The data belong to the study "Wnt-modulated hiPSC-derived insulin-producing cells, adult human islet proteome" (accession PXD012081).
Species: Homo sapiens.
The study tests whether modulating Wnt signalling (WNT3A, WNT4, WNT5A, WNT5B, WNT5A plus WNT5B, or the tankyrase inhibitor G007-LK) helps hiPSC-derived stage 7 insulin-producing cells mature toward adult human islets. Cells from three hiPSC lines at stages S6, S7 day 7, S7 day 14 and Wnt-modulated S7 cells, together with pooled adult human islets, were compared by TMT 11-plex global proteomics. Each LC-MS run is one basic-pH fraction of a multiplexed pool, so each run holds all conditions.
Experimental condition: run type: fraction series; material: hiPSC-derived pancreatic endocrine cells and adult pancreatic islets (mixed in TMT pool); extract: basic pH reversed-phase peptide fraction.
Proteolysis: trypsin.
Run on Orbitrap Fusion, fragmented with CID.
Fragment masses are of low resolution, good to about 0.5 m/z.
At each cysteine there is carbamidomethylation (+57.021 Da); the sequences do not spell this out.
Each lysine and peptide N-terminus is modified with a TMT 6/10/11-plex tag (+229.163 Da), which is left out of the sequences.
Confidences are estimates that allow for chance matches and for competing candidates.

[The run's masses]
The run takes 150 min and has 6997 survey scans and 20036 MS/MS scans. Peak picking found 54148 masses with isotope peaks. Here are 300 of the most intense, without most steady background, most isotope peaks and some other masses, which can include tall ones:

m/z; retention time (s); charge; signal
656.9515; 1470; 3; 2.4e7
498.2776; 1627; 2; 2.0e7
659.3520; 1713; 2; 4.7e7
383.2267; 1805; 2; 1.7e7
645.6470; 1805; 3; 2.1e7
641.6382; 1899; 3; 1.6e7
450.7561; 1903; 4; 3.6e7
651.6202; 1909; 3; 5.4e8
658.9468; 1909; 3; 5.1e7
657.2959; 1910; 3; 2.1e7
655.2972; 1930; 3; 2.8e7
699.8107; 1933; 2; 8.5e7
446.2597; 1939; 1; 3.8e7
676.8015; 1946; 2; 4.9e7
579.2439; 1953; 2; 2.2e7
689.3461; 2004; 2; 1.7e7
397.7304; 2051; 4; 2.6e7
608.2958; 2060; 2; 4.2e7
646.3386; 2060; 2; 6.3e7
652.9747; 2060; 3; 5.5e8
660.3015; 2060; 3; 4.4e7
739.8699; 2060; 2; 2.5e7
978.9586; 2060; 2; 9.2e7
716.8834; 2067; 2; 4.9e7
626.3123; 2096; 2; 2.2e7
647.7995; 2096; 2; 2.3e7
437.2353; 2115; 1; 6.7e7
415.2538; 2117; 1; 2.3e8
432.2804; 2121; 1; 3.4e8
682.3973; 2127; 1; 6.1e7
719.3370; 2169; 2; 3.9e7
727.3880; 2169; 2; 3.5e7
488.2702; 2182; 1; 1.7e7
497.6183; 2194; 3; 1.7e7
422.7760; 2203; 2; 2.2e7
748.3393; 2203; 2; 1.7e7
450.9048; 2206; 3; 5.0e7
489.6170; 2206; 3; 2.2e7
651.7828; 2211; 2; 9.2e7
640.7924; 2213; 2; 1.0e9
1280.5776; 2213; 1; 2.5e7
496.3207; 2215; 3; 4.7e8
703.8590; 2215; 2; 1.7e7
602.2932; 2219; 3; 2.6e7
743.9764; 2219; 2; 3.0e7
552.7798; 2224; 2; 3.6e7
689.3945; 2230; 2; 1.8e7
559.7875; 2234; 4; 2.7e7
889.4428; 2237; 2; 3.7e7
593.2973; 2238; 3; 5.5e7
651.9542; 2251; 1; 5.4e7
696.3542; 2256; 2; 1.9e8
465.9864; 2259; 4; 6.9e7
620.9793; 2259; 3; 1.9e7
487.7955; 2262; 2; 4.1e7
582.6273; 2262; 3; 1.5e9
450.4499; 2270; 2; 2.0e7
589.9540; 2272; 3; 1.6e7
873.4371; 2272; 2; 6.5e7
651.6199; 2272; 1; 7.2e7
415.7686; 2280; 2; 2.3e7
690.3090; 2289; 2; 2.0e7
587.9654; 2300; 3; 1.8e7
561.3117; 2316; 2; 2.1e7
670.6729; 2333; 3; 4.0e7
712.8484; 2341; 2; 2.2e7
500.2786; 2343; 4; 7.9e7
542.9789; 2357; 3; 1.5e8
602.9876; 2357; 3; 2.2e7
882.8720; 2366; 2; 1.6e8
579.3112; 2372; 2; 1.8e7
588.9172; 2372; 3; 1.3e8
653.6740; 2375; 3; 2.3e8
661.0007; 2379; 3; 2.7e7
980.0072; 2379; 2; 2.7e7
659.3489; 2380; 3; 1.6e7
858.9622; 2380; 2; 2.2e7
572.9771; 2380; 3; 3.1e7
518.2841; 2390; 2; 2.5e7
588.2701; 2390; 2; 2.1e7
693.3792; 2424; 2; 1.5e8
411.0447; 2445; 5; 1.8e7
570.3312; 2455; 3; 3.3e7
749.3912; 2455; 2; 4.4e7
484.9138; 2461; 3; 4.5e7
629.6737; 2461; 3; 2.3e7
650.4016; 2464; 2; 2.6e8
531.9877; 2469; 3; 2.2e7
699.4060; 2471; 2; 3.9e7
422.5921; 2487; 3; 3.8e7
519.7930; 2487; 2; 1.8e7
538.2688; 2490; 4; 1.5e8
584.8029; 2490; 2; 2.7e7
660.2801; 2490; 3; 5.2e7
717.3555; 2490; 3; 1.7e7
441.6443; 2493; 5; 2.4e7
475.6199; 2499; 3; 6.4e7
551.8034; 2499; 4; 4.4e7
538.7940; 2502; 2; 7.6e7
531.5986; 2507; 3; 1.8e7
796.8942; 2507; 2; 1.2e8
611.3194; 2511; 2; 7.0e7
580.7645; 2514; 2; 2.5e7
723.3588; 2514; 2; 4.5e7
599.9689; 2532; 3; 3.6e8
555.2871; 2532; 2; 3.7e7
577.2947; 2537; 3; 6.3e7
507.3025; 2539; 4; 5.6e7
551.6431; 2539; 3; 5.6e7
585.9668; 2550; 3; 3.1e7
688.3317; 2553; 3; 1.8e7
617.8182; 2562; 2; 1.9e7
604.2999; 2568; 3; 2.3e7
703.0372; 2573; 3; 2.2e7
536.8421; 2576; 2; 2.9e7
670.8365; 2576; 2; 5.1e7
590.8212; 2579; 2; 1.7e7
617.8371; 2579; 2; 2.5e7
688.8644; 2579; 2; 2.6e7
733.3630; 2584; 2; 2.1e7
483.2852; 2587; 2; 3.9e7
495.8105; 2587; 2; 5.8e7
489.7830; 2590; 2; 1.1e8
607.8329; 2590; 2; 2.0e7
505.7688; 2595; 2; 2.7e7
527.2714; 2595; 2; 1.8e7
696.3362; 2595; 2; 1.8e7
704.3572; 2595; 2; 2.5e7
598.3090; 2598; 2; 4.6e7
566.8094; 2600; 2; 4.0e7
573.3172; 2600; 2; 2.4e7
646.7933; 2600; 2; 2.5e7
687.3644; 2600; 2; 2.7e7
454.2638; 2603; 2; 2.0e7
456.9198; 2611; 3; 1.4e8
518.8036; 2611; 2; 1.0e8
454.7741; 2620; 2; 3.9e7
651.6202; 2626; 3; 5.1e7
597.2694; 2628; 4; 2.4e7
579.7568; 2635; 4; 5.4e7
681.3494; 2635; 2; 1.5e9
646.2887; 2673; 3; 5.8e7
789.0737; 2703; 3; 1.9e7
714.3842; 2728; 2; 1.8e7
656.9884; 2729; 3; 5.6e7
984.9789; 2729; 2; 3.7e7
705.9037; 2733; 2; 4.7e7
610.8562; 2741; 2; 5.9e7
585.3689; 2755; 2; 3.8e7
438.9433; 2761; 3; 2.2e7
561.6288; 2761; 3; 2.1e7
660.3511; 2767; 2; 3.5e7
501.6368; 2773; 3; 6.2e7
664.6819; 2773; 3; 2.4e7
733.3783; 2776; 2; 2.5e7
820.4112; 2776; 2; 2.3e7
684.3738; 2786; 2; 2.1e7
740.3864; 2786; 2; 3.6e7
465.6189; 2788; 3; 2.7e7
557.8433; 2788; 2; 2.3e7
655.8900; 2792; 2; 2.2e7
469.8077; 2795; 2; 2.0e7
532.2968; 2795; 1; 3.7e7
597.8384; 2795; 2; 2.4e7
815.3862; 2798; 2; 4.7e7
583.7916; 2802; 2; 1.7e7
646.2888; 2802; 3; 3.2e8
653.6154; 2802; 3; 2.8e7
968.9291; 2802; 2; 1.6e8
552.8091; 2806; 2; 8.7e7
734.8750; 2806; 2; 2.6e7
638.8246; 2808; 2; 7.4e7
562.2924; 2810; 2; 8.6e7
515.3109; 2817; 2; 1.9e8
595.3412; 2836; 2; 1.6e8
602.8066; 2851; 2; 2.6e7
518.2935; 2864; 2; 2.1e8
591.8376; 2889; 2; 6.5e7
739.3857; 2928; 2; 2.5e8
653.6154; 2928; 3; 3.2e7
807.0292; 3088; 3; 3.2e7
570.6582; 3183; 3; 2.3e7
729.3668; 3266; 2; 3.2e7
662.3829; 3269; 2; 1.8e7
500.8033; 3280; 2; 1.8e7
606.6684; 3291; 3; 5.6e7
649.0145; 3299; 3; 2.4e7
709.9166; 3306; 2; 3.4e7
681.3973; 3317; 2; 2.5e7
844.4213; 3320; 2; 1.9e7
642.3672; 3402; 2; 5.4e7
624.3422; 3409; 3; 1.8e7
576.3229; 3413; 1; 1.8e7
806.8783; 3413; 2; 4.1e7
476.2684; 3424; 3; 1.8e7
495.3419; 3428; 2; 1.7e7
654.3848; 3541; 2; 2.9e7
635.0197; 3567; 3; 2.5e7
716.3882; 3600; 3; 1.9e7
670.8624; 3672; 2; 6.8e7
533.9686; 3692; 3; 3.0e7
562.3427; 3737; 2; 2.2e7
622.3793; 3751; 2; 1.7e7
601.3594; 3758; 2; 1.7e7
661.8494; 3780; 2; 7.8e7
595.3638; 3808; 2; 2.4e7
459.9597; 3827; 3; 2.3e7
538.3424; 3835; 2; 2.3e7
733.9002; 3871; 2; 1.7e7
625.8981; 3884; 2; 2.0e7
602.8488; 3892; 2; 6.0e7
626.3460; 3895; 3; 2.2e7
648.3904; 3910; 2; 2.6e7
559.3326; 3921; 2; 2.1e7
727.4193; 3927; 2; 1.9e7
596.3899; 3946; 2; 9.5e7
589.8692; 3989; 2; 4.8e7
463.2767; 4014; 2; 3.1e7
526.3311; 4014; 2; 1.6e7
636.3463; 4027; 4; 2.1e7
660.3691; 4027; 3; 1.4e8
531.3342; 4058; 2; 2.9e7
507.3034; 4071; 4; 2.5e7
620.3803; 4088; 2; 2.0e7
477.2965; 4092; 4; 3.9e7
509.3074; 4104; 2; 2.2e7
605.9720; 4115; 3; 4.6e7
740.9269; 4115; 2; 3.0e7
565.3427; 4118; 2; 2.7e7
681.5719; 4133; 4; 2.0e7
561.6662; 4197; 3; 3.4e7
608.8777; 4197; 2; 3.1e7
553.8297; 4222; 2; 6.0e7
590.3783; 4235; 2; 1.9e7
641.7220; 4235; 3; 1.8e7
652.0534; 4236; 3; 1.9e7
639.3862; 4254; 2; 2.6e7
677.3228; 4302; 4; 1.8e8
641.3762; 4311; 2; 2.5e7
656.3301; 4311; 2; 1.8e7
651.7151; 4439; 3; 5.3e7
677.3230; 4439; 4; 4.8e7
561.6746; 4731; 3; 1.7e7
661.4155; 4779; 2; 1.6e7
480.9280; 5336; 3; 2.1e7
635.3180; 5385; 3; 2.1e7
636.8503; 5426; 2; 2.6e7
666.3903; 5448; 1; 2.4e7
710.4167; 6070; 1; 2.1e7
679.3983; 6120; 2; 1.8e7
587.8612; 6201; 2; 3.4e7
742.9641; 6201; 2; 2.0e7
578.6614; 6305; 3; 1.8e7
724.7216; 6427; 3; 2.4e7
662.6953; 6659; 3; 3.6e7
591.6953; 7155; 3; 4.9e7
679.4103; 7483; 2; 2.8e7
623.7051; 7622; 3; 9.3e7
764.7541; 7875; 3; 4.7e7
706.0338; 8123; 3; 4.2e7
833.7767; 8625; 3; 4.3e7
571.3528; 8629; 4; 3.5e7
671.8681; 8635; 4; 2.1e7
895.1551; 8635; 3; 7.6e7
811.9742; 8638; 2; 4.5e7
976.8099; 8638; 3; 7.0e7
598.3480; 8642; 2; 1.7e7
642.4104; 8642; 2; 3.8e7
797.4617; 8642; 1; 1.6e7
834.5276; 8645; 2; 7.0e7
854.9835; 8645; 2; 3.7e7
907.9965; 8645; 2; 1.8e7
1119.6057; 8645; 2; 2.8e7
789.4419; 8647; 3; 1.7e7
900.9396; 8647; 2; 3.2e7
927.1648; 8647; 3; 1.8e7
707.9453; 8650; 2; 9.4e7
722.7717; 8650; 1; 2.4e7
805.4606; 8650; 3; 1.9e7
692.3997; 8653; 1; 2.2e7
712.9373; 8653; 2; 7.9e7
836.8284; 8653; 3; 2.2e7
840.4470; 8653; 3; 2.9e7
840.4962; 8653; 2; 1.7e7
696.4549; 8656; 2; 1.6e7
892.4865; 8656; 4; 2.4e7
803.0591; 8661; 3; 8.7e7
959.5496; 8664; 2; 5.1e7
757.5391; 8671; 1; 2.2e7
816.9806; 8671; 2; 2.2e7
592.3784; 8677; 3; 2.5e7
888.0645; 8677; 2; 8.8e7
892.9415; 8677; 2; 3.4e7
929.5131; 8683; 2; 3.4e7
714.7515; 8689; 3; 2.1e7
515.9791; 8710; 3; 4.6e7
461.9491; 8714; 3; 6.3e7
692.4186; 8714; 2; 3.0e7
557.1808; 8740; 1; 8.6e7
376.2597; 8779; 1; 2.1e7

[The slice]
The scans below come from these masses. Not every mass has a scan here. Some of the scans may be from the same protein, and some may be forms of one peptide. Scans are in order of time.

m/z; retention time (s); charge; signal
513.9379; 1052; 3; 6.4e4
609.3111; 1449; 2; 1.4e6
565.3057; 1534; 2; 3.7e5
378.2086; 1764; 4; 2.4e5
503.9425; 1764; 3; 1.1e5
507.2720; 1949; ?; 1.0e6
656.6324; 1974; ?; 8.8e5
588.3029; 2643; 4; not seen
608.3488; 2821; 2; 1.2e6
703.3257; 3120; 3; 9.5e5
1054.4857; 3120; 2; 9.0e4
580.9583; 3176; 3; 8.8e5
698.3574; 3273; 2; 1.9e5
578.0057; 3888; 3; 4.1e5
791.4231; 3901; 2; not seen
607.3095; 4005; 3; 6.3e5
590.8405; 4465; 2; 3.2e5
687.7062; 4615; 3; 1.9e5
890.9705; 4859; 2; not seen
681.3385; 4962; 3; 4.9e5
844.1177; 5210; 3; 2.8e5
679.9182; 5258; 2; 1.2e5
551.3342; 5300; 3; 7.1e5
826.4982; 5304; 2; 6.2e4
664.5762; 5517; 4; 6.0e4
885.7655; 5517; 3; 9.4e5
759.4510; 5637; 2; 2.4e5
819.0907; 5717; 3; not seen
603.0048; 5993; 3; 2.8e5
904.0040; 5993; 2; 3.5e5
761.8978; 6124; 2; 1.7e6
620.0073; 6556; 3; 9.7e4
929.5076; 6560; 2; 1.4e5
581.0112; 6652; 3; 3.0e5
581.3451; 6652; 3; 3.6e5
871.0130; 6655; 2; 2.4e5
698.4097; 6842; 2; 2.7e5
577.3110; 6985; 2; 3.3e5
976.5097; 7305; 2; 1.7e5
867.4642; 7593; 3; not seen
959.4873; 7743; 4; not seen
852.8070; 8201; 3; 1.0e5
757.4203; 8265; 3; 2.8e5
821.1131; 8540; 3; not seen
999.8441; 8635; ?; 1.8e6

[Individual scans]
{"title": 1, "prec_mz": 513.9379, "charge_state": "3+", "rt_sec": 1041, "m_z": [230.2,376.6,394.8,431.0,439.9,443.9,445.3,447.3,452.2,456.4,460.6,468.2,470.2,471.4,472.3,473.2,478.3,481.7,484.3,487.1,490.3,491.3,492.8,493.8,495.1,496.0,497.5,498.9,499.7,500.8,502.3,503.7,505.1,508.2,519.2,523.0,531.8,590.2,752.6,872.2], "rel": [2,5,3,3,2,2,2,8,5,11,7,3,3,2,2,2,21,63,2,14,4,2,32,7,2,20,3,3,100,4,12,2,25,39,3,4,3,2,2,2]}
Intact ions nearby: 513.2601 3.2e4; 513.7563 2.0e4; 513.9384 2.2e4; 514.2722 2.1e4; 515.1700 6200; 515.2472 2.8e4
Identified fragments: no ion series assigned
Assignment: unidentified

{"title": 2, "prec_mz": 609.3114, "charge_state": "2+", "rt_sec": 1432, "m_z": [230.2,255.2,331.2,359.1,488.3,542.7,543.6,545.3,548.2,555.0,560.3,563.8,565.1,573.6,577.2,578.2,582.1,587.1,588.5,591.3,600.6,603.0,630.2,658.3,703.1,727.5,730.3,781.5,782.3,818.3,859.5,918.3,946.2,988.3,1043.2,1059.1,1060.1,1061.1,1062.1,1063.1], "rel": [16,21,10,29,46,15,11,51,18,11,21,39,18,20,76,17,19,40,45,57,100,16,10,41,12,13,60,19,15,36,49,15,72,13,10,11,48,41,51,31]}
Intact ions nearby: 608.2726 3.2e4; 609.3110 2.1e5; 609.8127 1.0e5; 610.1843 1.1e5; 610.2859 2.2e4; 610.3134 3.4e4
Identified fragments: precursor-H2O++ (600.6); b6 (946.2); y6 (730.3); b3 (545.3); y7 (859.5); b2 (488.3); b4 (658.3); b5 (818.3); b1 (359.1); y4 (560.3); y2-NH3 (255.2); a1 (331.2)
Assignment: EEGLCQPR
Est. probability: 0.99
Protein: FRAS1-related extracellular matrix protein 2 (FREM2, Q5SZK8)

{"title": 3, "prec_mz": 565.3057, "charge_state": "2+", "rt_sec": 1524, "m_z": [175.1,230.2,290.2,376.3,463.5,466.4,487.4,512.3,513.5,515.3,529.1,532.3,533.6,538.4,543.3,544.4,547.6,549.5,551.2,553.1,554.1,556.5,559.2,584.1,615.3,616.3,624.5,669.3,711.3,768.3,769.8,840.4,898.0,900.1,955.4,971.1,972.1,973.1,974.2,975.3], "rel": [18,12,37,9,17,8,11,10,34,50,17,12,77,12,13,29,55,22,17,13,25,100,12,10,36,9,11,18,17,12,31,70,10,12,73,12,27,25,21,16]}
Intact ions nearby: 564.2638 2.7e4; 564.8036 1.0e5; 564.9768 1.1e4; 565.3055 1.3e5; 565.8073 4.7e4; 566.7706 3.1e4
Identified fragments: precursor-H2O++ (556.5); b7 (955.4); b6 (840.4); b3 (515.3); y2 (290.2); y5 (615.3); y1 (175.1); b5 (711.3); a3 (487.4); y5 isotope (616.3)
Assignment: GVEPVEDR
Est. probability: 0.95
Protein: FRAS1-related extracellular matrix protein 2 (FREM2, Q5SZK8)

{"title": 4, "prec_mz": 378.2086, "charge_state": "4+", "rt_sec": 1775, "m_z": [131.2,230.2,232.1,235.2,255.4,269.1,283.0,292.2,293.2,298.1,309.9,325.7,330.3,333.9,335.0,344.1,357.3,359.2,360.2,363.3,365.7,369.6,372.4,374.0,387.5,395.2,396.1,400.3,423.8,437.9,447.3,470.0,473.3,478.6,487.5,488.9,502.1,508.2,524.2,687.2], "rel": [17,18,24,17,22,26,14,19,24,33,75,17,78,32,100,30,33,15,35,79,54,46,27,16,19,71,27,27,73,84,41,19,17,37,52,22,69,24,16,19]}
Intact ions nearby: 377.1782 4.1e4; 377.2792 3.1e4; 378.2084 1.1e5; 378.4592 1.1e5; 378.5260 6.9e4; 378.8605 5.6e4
Identified fragments: b7+++ (335.0); b6++ (437.9); y3 (395.2); b7++ (502.1); y8++ (487.5); b5++ (369.6); b4++ (333.9); b2 (400.3); y3 isotope (396.1); b3++ (269.1); y4 (508.2); y2 (232.1); y6++ (387.5); precursor-H2O++++ (374.0)
Assignment: GLHEAHQLYGR
Est. probability: 0.99
Protein: Glutathione hydrolase 7 (GGT7, Q9UJ14)

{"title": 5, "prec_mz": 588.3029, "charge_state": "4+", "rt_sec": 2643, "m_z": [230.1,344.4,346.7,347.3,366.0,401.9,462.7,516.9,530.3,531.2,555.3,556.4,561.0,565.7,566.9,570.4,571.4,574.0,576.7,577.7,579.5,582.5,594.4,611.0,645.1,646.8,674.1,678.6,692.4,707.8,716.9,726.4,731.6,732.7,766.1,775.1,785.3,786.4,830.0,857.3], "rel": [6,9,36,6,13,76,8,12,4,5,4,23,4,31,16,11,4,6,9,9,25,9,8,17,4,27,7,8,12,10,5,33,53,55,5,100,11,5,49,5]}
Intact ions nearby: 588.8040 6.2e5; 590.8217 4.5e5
Identified fragments: y11++ (775.1); b5++ (401.9); b13++ (830.0); y3++ (346.7); y10++ (726.4); b8++ (565.7); y9++ (646.8); y8++ (611.0); y3 or b11++ (692.4); b4++ (344.4); y7++ (582.5); b9++ (594.4); y15+++ (674.1); b3 (531.2); b7++ (530.3); y14+++ (645.1)
Assignment: TSIRDPCAGPVCDCKR
Est. probability: 0.99
Protein: Voltage-dependent calcium channel subunit alpha-2/delta-1 (CACNA2D1, P54289)

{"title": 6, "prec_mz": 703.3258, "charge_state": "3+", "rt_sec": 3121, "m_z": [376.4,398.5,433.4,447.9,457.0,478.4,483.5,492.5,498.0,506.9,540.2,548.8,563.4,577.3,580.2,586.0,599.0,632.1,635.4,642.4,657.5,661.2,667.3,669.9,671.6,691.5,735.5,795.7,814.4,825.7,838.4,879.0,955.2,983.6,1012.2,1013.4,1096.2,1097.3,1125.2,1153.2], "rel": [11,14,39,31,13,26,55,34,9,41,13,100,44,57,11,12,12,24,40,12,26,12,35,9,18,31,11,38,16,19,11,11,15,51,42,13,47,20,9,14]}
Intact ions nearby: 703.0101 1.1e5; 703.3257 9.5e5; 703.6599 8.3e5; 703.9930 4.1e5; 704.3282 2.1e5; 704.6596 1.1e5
Identified fragments: b8++ (548.8); b9++ (577.3); b7-H2O++ (483.5); b7 (983.6); y8++ (563.4); y7++ (506.9); y4 (635.4); y2 (433.4); y5 (795.7); b7++ (492.5); b10++ (657.5); y6++ (478.4); y5++ (398.5); y10++ (642.4); y9++ (599.0); y1 (376.4); b13++ (838.4); y7-H2O++ (498.0)
Assignment: ASCYNSALGCCSDGK
Est. probability: 0.99
Protein: Agrin (AGRN, O00468)

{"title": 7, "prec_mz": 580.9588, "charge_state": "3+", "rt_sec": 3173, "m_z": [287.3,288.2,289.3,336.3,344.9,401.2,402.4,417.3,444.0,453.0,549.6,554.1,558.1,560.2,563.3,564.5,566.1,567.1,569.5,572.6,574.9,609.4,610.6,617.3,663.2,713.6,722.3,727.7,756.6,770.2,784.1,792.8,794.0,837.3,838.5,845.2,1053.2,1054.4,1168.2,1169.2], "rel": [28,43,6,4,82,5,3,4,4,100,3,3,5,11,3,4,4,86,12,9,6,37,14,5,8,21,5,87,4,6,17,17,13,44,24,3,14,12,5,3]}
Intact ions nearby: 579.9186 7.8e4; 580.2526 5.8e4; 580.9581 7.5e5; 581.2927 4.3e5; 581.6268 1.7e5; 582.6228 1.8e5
Identified fragments: y7++ (453.0); b10++ (727.7); y9++ (567.1); y5++ (344.9); b5 (837.3); y2 (288.2); b3 (609.4); y4++ (287.3); b11++ (784.1); b7 (1053.2); precursor-H2O+++ (574.9); b8 (1168.2); b4 (722.3); y3 (417.3); y6++ (402.4); b8 isotope (1169.2)
Assignment: YTDLDTDDRELR
Est. probability: 0.99
Protein: FRAS1-related extracellular matrix protein 2 (FREM2, Q5SZK8)

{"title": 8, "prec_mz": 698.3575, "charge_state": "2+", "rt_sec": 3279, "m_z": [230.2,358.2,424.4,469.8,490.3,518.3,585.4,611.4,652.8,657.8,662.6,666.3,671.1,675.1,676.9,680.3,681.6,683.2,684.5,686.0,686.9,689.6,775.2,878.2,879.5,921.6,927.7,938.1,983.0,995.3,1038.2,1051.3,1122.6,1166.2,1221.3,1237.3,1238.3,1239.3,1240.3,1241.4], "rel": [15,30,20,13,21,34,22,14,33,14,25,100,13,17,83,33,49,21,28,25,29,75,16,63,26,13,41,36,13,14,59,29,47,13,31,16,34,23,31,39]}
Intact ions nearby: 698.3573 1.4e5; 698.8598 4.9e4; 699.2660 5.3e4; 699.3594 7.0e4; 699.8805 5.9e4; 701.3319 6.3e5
Identified fragments: precursor-H2O++ (689.6); y7 (878.2); y8 (1038.2); b5 (938.1); b2 (518.3); b8 (1221.3); b1 (358.2); b6 (1051.3); a2 (490.3); b4 (775.2)
Assignment: QCPCYLAVR
Est. probability: 0.99
Protein: Histone-lysine N-methyltransferase EZH2 (EZH2, Q15910) (or a close relative)

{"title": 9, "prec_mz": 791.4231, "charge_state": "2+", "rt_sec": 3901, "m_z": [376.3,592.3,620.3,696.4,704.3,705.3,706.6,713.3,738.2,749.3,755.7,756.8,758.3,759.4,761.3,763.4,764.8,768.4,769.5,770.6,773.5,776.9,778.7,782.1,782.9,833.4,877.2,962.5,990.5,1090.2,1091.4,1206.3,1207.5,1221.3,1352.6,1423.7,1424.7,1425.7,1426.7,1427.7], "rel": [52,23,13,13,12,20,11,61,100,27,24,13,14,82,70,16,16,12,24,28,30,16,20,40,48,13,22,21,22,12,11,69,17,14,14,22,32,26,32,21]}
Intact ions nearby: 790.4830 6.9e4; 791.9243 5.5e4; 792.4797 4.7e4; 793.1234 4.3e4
Identified fragments: y1 (376.3); precursor-H2O++ (782.1); b4 (749.3); y3 (592.3); b6 (990.5); b5 (877.2); y6 (962.5); y4 (705.3); y5 (833.4); b3 (620.3)
Assignment: MMQEQITDK
Est. probability: 0.99
Protein: Pre-mRNA-splicing factor CWC22 homolog (CWC22, Q9HCG8)

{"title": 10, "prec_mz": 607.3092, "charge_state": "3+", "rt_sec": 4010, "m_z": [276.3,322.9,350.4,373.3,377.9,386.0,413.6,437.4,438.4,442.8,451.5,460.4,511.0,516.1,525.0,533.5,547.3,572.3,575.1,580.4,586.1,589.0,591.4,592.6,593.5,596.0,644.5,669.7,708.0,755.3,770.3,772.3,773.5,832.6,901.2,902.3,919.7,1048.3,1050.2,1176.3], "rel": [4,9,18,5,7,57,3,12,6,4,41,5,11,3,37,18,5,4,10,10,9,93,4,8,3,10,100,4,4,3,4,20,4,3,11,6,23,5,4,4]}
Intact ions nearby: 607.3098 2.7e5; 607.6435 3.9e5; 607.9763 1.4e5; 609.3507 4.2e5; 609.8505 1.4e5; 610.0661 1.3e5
Identified fragments: y6 (644.5); b8++ (589.0); b5++ (386.0); b6++ (451.5); b7++ (525.0); y8 (919.7); y7 (772.3); b4++ (350.4); y6++ (322.9); y7-H2O++ (377.9); y5 (547.3); y3 (373.3); b5 (770.3); y2 (276.3); y7 isotope (773.5)
Assignment: AHFNAMFQPSSPTR
Est. probability: 0.99
Protein: General transcription factor 3C polypeptide 2 (GTF3C2, Q8WUA4)

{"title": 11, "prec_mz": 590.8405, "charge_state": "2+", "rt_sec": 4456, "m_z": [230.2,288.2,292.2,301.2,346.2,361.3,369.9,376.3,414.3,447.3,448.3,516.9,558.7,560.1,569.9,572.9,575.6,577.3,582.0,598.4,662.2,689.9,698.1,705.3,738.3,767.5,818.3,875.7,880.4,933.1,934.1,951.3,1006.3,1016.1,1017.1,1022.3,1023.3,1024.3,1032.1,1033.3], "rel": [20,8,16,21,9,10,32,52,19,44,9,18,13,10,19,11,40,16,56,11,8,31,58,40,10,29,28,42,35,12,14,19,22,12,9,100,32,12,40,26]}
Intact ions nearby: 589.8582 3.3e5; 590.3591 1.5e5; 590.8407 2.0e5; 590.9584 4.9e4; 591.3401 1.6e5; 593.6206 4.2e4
Identified fragments: precursor-H2O++ (582.0); b6 (875.7); b4 (705.3); y7 (880.4); y6 (767.5); b5 (818.3); b1 (301.2); b2 (414.3); b3 (577.3); y3-NH3 (346.2); y2-H2O (288.2)
Assignment: ALYQLGMR
Est. probability: 0.99
Protein: Dipeptidase 1 (DPEP1, P16444)

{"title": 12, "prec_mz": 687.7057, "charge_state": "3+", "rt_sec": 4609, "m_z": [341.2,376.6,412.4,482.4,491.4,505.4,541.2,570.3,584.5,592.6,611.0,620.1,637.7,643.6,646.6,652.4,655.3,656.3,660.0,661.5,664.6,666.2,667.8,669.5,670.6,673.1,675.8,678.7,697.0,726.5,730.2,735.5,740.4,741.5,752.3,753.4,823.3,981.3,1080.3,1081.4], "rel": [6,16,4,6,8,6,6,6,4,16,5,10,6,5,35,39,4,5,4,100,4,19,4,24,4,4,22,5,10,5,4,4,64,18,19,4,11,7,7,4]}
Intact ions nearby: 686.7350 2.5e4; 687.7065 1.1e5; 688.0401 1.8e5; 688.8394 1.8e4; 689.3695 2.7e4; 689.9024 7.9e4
Identified fragments: y11++ (661.5); b5 (740.4); b4-NH3 or y11-H2O++ (652.4); b12-H2O++ (646.6); b4 (669.5); y4 (752.3); b5 isotope (741.5); y4++ (376.6); y3 (592.6); y5 (823.3); y12++ (697.0); b11++ (620.1); y7++ (491.4); y7 (981.3); b3 (570.3); b13-H2O++ (726.5); b4 isotope (670.6); y9++ (584.5); b12++ (655.3); y4 isotope (753.4)
Assignment: QVLVAPGN[Deamidated]AGTACSEK
Est. probability: 0.95
Protein: Trifunctional purine biosynthetic protein adenosine-3 (GART, P22102)

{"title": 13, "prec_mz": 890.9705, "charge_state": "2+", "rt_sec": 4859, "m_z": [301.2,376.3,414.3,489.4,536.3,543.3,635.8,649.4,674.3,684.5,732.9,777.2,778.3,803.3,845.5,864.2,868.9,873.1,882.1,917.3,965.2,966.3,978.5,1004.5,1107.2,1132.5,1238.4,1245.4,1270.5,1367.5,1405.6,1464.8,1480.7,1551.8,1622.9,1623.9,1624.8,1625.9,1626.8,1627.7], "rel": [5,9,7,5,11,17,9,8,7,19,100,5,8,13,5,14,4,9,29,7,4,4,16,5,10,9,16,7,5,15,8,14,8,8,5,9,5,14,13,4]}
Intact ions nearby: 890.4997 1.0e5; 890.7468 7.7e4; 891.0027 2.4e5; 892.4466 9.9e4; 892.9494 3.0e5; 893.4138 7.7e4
Identified fragments: no ion series assigned
Assignment: none found

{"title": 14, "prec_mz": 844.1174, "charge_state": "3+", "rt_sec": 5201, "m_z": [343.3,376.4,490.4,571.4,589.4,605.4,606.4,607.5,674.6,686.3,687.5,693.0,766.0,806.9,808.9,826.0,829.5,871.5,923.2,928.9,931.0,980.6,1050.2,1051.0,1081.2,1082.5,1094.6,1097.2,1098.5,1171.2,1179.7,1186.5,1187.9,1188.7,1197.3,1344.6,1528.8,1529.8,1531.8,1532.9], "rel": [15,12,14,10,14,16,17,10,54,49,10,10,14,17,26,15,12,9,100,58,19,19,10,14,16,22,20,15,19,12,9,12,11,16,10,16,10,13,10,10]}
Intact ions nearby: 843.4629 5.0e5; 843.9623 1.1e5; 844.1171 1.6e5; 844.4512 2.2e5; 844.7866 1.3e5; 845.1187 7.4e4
Identified fragments: y14++ (923.2); b14++ (928.9); y4 (674.6); b4 (686.3); y17++ (1094.6); y15++ (980.6); b12++ (806.9); b1 (343.3); y11++ (766.0); y1 (376.4); b4 isotope (687.5); b3 (571.4); b10++ (693.0); b6 or b13++ (871.5)
Assignment: IVEN[Deamidated]GQERVEVEEDGQLK
Est. probability: 0.98
Protein: DnaJ homolog subfamily B member 6 (DNAJB6, O75190) (or a close relative)

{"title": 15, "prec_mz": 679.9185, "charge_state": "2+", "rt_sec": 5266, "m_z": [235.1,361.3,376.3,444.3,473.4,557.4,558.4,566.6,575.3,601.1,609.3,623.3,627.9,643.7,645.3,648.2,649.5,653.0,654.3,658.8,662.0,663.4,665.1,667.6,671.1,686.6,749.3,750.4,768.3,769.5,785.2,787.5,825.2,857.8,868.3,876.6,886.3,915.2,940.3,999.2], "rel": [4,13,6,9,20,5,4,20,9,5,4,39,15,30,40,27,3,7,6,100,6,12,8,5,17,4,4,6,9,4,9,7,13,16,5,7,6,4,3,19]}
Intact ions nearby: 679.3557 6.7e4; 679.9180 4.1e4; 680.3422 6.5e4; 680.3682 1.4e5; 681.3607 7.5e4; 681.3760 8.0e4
Identified fragments: y2 (473.4); precursor-H2O++ (671.1); b2 (444.3); b5 (787.5); y1 (376.3); b3 (557.4); b4 (686.6)
Assignment: VDLETVPK
Est. probability: 0.90
Protein: MAP7 domain-containing protein 3 (MAP7D3, Q8IWC1)

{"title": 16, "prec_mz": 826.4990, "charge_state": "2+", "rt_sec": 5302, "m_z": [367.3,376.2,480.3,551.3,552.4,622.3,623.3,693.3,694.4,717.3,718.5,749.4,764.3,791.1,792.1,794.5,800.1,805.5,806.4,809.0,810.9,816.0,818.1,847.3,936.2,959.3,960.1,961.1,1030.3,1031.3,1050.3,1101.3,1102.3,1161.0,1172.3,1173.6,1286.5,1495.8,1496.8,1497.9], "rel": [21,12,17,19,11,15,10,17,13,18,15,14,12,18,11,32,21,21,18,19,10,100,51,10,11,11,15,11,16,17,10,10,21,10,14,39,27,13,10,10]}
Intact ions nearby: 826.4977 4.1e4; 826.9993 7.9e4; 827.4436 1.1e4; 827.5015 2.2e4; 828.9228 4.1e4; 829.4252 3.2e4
Identified fragments: b1 (367.3); b3 (551.3); y4 (717.3); b5 (693.3); b2 or y6++ (480.3); y7 (1030.3); b4 (622.3); y1 (376.2); y6 (959.3)
Assignment: HLAAALENLNK
Est. probability: 0.99
Protein: WASH complex subunit 5 (WASHC5, Q12768)

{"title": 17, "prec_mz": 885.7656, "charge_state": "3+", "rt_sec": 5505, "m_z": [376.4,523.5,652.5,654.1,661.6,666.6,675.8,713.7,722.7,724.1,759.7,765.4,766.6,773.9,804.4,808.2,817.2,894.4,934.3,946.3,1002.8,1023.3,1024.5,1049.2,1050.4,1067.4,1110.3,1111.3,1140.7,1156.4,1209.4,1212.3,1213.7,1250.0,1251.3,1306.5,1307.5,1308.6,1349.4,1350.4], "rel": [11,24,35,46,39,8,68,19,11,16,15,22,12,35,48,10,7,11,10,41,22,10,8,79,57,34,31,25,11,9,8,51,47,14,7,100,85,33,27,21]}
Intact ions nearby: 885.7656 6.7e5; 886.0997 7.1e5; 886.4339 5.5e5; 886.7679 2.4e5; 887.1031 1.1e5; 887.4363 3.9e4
Identified fragments: y9 (1306.5); y9 isotope (1307.5); b9 (1049.2); b9 isotope (1050.4); b10 (1212.3); b16++ (946.3); y3 (652.5); b13++ (773.9); b18++ (1067.4); y7 (1110.3); b11 (1349.4); y7 isotope (1111.3); y4 (765.4); b17++ (1002.8); b11 isotope (1350.4); y10-NH3++ or y10-H2O++ (713.7); b12++ (724.1); b19++ (1140.7); y1 (376.4); y5 (894.4); y10++ (722.7); b14-H2O++ or b14-NH3++ (808.2); b8 (934.3); y6 (1023.3); y19++ (1156.4); y8 (1209.4); y6 isotope (1024.5); b14++ (817.2)
Assignment: DGSATSGEDYHPVSEEIEFK
Est. probability: 0.99
Protein: FRAS1-related extracellular matrix protein 2 (FREM2, Q5SZK8)

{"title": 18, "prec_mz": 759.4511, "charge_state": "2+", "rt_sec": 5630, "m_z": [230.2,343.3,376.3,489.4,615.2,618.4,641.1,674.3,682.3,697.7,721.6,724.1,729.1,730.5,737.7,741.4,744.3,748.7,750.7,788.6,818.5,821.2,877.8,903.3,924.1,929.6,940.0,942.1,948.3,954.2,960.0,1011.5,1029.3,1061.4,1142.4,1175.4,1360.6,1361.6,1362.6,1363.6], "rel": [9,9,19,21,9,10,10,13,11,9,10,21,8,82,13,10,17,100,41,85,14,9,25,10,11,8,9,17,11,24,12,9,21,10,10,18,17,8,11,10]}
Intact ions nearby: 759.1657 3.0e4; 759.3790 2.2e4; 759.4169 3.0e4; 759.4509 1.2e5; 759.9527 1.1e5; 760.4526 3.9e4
Identified fragments: precursor-H2O++ (750.7); y2 (489.4); b7 (1029.3); y1 (376.3); y8 (1175.4); y6 (948.3); y3 (618.4); b8 (1142.4); y7 (1061.4); b7-H2O (1011.5); b1 (343.3)
Assignment: LNLSQDEIK
Est. probability: 0.98
Protein: DNA replication ATP-dependent helicase/nuclease DNA2 (DNA2, P51530)

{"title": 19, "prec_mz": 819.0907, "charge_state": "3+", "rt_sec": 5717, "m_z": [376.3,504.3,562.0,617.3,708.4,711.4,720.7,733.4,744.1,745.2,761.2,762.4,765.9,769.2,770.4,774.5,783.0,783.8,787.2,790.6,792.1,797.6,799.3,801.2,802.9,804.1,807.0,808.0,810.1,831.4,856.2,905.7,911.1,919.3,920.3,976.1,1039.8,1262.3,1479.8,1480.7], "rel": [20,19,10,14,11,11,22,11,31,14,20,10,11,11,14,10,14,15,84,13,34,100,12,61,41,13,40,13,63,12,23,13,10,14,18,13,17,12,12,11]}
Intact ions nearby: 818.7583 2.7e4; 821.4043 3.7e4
Identified fragments: no ion series assigned
Assignment: no confident match

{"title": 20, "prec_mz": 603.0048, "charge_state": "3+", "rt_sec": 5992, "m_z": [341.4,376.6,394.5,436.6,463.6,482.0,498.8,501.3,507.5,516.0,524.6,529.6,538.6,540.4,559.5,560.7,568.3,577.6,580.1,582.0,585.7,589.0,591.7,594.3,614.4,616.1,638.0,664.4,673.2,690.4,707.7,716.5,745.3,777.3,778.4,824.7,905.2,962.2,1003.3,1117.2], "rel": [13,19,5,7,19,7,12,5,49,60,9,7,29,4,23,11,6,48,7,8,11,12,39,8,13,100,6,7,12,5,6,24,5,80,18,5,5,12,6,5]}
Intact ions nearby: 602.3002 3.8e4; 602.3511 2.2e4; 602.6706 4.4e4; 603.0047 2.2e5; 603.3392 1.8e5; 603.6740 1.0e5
Identified fragments: b9++ (616.1); y7++ (516.0); y3 (577.6); b11++ (716.5); b8++ or y3-H2O (559.5); y2 (463.6); y1 (376.6); b4 (614.4); b10++ (673.2); b11-H2O++ (707.7); b3 (501.3)
Assignment: GVDIYPENLNSK
Est. probability: 0.99
Protein: Synaptotagmin-4 (SYT4, Q9H2B2)

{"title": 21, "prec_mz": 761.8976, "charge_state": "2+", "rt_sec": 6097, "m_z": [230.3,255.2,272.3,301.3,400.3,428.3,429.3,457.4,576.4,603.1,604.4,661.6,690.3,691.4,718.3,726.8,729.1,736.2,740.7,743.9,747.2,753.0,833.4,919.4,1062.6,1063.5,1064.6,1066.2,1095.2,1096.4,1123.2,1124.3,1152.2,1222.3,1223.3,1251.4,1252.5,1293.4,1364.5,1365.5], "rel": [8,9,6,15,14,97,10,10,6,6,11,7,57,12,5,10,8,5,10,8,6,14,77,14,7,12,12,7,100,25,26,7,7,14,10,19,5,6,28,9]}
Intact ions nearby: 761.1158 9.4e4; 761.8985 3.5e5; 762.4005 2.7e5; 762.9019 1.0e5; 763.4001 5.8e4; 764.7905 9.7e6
Identified fragments: b9 (1095.2); y4 (428.3); b7 (833.4); y6 (690.3); b9 isotope (1096.4); b11 (1251.4); b1 (301.3); y12 (1222.3); y9 (919.4); precursor-H2O++ (753.0); b2 (400.3); y6 isotope (691.4); b4 (604.4); y12 isotope (1223.3); b3 (457.4); y2-NH3 (255.2); b5 (661.6); y2 (272.3); a4 (576.4); b6 (718.3); b11 isotope (1252.5)
Assignment: AVGFGGDFDGVPR
Est. probability: 0.99
Protein: Dipeptidase 1 (DPEP1, P16444)

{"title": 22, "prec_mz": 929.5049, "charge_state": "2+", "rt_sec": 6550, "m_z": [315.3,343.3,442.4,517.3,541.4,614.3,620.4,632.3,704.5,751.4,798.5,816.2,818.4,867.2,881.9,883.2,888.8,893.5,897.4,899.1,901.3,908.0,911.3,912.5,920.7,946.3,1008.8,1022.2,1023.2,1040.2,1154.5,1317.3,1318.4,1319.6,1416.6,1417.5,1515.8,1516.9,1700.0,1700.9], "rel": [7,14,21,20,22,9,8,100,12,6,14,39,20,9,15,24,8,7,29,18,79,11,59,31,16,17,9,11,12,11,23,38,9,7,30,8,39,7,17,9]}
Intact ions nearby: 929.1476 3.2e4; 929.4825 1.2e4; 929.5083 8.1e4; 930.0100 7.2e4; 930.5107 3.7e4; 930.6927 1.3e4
Identified fragments: y12 (1515.8); y10 (1317.3); y11 (1416.6); y9 (1154.5); b3 (541.4); b2 (442.4); b5 (818.4); b6 (946.3); precursor-H2O++ (920.7); b1 (343.3); b4 (704.5); y8 (1040.2); y10 isotope (1318.4); y11 isotope (1417.5); y12 isotope (1516.9); a1 (315.3)
Assignment: IVVYNQPYINYSR
Est. probability: 0.99
Protein: Carboxypeptidase Q (CPQ, Q9Y646)

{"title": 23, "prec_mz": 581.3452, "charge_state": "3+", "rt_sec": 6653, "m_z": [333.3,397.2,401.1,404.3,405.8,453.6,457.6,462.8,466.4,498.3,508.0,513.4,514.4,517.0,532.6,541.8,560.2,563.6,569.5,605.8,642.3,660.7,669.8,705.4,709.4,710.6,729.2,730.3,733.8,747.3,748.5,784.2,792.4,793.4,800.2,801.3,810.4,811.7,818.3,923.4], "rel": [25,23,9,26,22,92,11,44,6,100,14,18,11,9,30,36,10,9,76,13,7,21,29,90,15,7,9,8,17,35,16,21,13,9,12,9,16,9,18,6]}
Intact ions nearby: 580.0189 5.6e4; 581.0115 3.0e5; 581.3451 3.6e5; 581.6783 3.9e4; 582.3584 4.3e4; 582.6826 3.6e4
Identified fragments: b8++ (498.3); b7-H2O++ (453.6); b12++ (705.4); b9++ (541.8); y7 (747.3); b9-H2O++ or y5 (532.6); b11++ (669.8); y4 (404.3); y3 (333.3); b14++ (784.2); b3 (513.4); y8 (818.3); b13++ (733.8); b6 (810.4); y7 isotope (748.5); b5 (709.4); b10++ or y12-H2O++ (605.8); y10++ (517.0); y6-H2O (642.3); b5 isotope (710.6); b7 (923.4); y9++ (466.4)
Assignment: LAVPVTLASQQAGTR at M+1
Est. probability: 0.99
Protein: AT-rich interactive domain-containing protein 3B (ARID3B, Q8IVW6)

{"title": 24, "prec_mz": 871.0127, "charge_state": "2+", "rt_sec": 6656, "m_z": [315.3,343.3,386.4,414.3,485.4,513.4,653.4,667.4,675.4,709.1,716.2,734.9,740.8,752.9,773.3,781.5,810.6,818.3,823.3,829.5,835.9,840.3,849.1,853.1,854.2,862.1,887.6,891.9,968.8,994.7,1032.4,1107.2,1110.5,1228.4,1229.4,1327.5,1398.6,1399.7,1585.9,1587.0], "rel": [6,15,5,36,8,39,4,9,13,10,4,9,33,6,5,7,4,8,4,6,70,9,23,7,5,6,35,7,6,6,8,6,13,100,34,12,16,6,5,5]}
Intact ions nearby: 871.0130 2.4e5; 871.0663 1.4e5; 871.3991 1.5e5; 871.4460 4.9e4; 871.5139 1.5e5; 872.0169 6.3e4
Identified fragments: y12 (1228.4); b3 (513.4); b2 (414.3); y12 isotope (1229.4); y14 (1398.6); b1 (343.3); y13 (1327.5); b5 (709.1); a3 (485.4); y10 (1032.4); y8 (818.3); precursor-H2O++ (862.1); b8 (994.7); y14 isotope (1399.7); a1 (315.3); a2 (386.4); b6 (810.6)
Assignment: LAVPVTLASQQAGTR
Est. probability: 0.99
Protein: AT-rich interactive domain-containing protein 3B (ARID3B, Q8IVW6)

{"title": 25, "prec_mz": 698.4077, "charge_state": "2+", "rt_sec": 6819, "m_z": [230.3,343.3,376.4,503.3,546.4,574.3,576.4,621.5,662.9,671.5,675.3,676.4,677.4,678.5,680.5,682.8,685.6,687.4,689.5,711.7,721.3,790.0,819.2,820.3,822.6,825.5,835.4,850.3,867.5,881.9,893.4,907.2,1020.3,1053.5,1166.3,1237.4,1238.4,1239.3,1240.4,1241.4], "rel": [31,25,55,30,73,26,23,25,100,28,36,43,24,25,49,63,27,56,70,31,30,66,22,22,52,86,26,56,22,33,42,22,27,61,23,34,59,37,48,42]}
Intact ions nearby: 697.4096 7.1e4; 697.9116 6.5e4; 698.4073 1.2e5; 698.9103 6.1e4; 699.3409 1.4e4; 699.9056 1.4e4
Identified fragments: y3 (546.4); precursor-H2O++ (689.5); y7 (1053.5); b5 (850.3); y1 (376.4); y5 (822.6); y6 (893.4); y4 (675.3); b4 (721.3); b2 (503.3); b7 (1020.3); b3 (574.3); b1 (343.3); b6 (907.2)
Assignment: LCAFEGIK
Est. probability: 0.99
Protein: Ecto-NOX disulfide-thiol exchanger 1 (ENOX1, Q8TC92)

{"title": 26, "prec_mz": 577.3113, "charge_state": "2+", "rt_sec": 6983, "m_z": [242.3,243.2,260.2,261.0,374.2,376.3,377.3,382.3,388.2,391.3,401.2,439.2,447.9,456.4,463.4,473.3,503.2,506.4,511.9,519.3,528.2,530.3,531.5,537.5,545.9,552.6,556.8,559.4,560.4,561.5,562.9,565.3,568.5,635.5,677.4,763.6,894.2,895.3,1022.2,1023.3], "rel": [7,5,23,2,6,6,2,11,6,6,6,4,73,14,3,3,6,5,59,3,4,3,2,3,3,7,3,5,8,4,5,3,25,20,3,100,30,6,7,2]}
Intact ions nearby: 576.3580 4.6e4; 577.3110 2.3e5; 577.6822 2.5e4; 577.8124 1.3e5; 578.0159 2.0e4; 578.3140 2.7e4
Identified fragments: b4 (763.6); b5 (894.2); precursor-H2O++ (568.5); y2 (260.2); b3 (635.5); y2-H2O (242.3); y3-NH3 (374.2); y3 (391.3); b5 isotope (895.3); b2 (506.4); y4 (519.3)
Assignment: YLEQMQI
Est. probability: 0.99
Protein: Amyloid beta precursor like protein 2 (APLP2, Q06481)

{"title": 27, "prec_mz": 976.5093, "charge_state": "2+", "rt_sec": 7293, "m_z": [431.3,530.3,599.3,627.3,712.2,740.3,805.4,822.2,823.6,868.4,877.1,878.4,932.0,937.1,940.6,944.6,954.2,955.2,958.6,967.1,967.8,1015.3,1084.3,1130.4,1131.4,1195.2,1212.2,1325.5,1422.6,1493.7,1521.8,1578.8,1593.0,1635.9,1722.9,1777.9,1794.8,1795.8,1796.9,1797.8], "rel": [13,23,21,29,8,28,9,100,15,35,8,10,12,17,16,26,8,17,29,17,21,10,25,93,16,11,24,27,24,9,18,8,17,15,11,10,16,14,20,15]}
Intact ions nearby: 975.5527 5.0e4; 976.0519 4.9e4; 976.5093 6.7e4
Identified fragments: no ion series assigned
Assignment: unassigned

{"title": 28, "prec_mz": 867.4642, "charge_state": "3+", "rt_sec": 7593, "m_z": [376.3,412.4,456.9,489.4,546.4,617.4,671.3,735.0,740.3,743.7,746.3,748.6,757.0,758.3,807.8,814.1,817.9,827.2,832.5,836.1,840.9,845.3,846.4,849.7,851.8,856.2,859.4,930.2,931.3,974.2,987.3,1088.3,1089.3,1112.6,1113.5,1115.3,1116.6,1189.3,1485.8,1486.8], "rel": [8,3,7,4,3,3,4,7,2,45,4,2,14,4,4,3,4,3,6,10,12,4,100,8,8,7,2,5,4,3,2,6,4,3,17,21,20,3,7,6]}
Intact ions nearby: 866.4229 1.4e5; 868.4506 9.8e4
Identified fragments: y10++ (743.7); b10 (1115.3); b19++ (1113.5); b13++ (757.0); y12++ (836.1); y10 (1485.8); y10 isotope (1486.8); y7 (1088.3); b8 (930.2); b5 (671.3); y7 isotope (1089.3); b6 (758.3); y4 (746.3); y2 (489.4); y3 (617.4); b14++ (814.1); b9 (987.3); b7 (859.4); b6-H2O (740.3)
Assignment: ASPSVSTAGQPNWNLDEQLK
Est. probability: 0.99
Protein: AT-rich interactive domain-containing protein 3B (ARID3B, Q8IVW6)

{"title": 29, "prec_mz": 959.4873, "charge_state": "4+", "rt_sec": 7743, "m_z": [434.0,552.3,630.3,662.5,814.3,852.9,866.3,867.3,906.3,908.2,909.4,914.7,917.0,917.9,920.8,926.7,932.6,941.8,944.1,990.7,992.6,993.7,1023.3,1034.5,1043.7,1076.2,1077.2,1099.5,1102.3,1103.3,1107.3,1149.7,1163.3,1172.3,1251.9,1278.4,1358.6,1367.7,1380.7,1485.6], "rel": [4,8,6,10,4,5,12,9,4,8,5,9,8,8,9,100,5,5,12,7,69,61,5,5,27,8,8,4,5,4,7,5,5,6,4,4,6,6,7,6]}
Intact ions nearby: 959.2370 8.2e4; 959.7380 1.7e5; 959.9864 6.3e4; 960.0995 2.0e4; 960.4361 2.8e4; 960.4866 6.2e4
Identified fragments: y17++ (992.6); y7 (866.3); y16++ (944.1); y19++ (1107.3); b4 (630.3); b19++ (1149.7)
Assignment: ITSVSTGNLCTEEQTPPPRPEAYPIPTQTYTR at M+1
Est. probability: 0.30
Next best: ITSVSTGN[Deamidated]LCTEEQTPPPRPEAYPIPTQTYTR - 0.10
Protein: Afadin (AFDN, P55196), if the peptide is right

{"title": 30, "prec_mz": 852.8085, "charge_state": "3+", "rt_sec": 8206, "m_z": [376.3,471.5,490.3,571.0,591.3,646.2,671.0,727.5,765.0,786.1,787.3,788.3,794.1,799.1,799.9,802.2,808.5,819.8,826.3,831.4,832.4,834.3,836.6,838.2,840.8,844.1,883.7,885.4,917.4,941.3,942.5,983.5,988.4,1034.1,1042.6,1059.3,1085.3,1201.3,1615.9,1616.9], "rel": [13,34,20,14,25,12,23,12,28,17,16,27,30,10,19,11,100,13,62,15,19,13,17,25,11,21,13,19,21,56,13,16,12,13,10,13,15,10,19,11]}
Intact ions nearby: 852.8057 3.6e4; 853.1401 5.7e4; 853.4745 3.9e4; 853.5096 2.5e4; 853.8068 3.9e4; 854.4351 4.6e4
Identified fragments: b12++ (808.5); y6-H2O (826.3); y7 (941.3); y7++ (471.5); b11++ (765.0); y3 (591.3); b9++ (671.0); y2 (490.3); b12-NH3++ or b12-H2O++ (799.9); b12 (1615.9); b16++ or a6 (983.5); y9 (1085.3); b7++ (571.0); b5 (883.7); b17++ (1034.1); y7 isotope (942.5); y1 (376.3); b10-H2O++ (727.5); b12 isotope (1616.9)
Assignment: TRPWLQELSMGSPGPVTNK
Est. probability: 0.99
Protein: AP-4 complex accessory subunit Tepsin (TEPSIN, Q96N21)

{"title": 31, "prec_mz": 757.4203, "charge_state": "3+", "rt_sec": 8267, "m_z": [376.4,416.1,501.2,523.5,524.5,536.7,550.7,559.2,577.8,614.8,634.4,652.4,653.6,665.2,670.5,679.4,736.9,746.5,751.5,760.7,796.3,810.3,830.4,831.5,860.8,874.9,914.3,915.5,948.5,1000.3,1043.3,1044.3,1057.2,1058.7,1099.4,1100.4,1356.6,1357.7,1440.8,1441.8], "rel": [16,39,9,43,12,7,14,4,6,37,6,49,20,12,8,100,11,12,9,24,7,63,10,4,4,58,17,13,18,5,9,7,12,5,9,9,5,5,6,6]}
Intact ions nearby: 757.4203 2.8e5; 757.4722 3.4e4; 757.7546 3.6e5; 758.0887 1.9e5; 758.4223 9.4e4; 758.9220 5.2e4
Identified fragments: b12++ (810.3); b13++ (874.9); y3 (652.4); y2 (523.5); b5++ (416.1); b9++ (614.8); b11++ (760.7); b14++ (948.5); y5 (914.3); y1 or y4++ (376.4); b8++ (550.7); y2 isotope (524.5); b5 (830.4); b8 (1099.4); b7++ (501.2); y6 (1043.3); y6 isotope (1044.3); y10 isotope (1441.8); y3-H2O (634.4); y10 (1440.8); b7 (1000.3); b10 (1356.6); b5 isotope (831.5)
Assignment: RLSEDLGVQEYVEFK
Est. probability: 0.99
Protein: GDP-Man:Man(3)GlcNAc(2)-PP-Dol alpha-1,2-mannosyltransferase (ALG11, Q2TAA5)

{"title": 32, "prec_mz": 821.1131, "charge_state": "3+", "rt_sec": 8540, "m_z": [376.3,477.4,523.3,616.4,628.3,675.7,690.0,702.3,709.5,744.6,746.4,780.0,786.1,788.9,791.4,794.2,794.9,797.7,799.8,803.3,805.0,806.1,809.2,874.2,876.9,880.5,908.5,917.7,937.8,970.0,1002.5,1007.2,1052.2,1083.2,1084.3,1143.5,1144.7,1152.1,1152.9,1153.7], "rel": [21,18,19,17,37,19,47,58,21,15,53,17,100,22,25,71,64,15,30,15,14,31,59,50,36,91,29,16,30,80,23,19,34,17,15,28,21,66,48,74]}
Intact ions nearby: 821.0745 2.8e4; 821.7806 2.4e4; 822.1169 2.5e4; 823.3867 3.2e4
Identified fragments: y11++ (880.5); b13++ (970.0); y9++ (794.2); b4 (702.3); b9++ (746.4); b6 (874.2); b8++ (690.0); b11++ (876.9); y14++ (1052.2); y12++ (937.8); y13++ (1002.5); y4 (709.5); y1 (376.3); y2 (523.3)
Assignment: EVEDGDKFIFNGEFK
Est. probability: 0.99
Protein: Cullin-4A (CUL4A, Q13619)

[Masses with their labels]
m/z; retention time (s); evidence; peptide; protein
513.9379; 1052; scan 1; not assigned; -
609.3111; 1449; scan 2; EEGLCQPR; FREM2
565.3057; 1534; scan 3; GVEPVEDR; FREM2
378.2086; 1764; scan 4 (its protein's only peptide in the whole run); GLHEAHQLYGR; GGT7 (rests on one peptide)
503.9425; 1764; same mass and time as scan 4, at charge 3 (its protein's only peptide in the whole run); GLHEAHQLYGR; GGT7 (rests on one peptide)
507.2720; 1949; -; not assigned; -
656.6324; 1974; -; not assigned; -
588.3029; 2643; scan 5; TSIRDPCAGPVCDCKR; CACNA2D1
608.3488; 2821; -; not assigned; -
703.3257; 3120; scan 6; ASCYNSALGCCSDGK; AGRN
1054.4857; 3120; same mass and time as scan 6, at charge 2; ASCYNSALGCCSDGK; AGRN
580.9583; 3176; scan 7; YTDLDTDDRELR; FREM2
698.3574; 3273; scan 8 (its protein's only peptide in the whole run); QCPCYLAVR; EZH2 (or a close relative) (rests on one peptide)
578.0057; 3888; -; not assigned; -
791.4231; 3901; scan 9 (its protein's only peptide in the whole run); MMQEQITDK; CWC22 (rests on one peptide)
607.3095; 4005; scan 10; AHFNAMFQPSSPTR; GTF3C2
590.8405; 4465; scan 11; ALYQLGMR; DPEP1
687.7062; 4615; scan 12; QVLVAPGN[Deamidated]AGTACSEK; GART
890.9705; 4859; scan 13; not assigned; -
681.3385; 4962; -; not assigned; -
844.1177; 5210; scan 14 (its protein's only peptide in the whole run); IVEN[Deamidated]GQERVEVEEDGQLK; DNAJB6 (or a close relative) (rests on one peptide)
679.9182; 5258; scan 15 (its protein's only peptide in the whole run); VDLETVPK; MAP7D3 (rests on one peptide)
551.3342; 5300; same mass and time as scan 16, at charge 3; HLAAALENLNK; WASHC5
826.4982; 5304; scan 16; HLAAALENLNK; WASHC5
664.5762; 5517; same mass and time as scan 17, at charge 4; DGSATSGEDYHPVSEEIEFK; FREM2
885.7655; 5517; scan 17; DGSATSGEDYHPVSEEIEFK; FREM2
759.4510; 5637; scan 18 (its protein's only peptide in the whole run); LNLSQDEIK; DNA2 (rests on one peptide)
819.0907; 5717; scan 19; not assigned; -
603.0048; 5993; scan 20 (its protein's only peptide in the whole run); GVDIYPENLNSK; SYT4 (rests on one peptide)
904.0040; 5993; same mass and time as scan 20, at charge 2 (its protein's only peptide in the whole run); GVDIYPENLNSK; SYT4 (rests on one peptide)
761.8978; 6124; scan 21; AVGFGGDFDGVPR; DPEP1
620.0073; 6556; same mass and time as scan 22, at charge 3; IVVYNQPYINYSR; CPQ
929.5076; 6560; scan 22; IVVYNQPYINYSR; CPQ
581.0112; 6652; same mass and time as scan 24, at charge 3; LAVPVTLASQQAGTR; ARID3B
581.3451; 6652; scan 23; LAVPVTLASQQAGTR at M+1; ARID3B
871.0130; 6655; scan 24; LAVPVTLASQQAGTR; ARID3B
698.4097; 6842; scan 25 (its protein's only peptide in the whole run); LCAFEGIK; ENOX1 (rests on one peptide)
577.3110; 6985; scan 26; YLEQMQI; APLP2
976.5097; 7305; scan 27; not assigned; -
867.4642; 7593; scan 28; ASPSVSTAGQPNWNLDEQLK; ARID3B
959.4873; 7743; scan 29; ITSVSTGNLCTEEQTPPPRPEAYPIPTQTYTR at M+1 (only a guess); AFDN, if the peptide is right
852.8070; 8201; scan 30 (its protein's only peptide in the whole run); TRPWLQELSMGSPGPVTNK; TEPSIN (rests on one peptide)
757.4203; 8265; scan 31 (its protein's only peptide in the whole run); RLSEDLGVQEYVEFK; ALG11 (rests on one peptide)
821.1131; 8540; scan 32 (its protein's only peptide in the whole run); EVEDGDKFIFNGEFK; CUL4A (rests on one peptide)
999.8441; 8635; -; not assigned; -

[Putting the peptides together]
- Scans 2, 3, 7 and 17: 4 peptides of FRAS1-related extracellular matrix protein 2 (FREM2, Q5SZK8). These scans cover residues 728-739, 1155-1162, 2294-2313 and 2505-2512 of its 3169 residues.
- Scans 11 and 21: 2 peptides of Dipeptidase 1 (DPEP1, P16444). These scans cover residues 155-162 and 298-310 of its 411 residues.
- Scans 23, 24 and 28: 2 peptides of AT-rich interactive domain-containing protein 3B (ARID3B, Q8IVW6). These scans cover residues 164-183 and 403-417 of its 561 residues.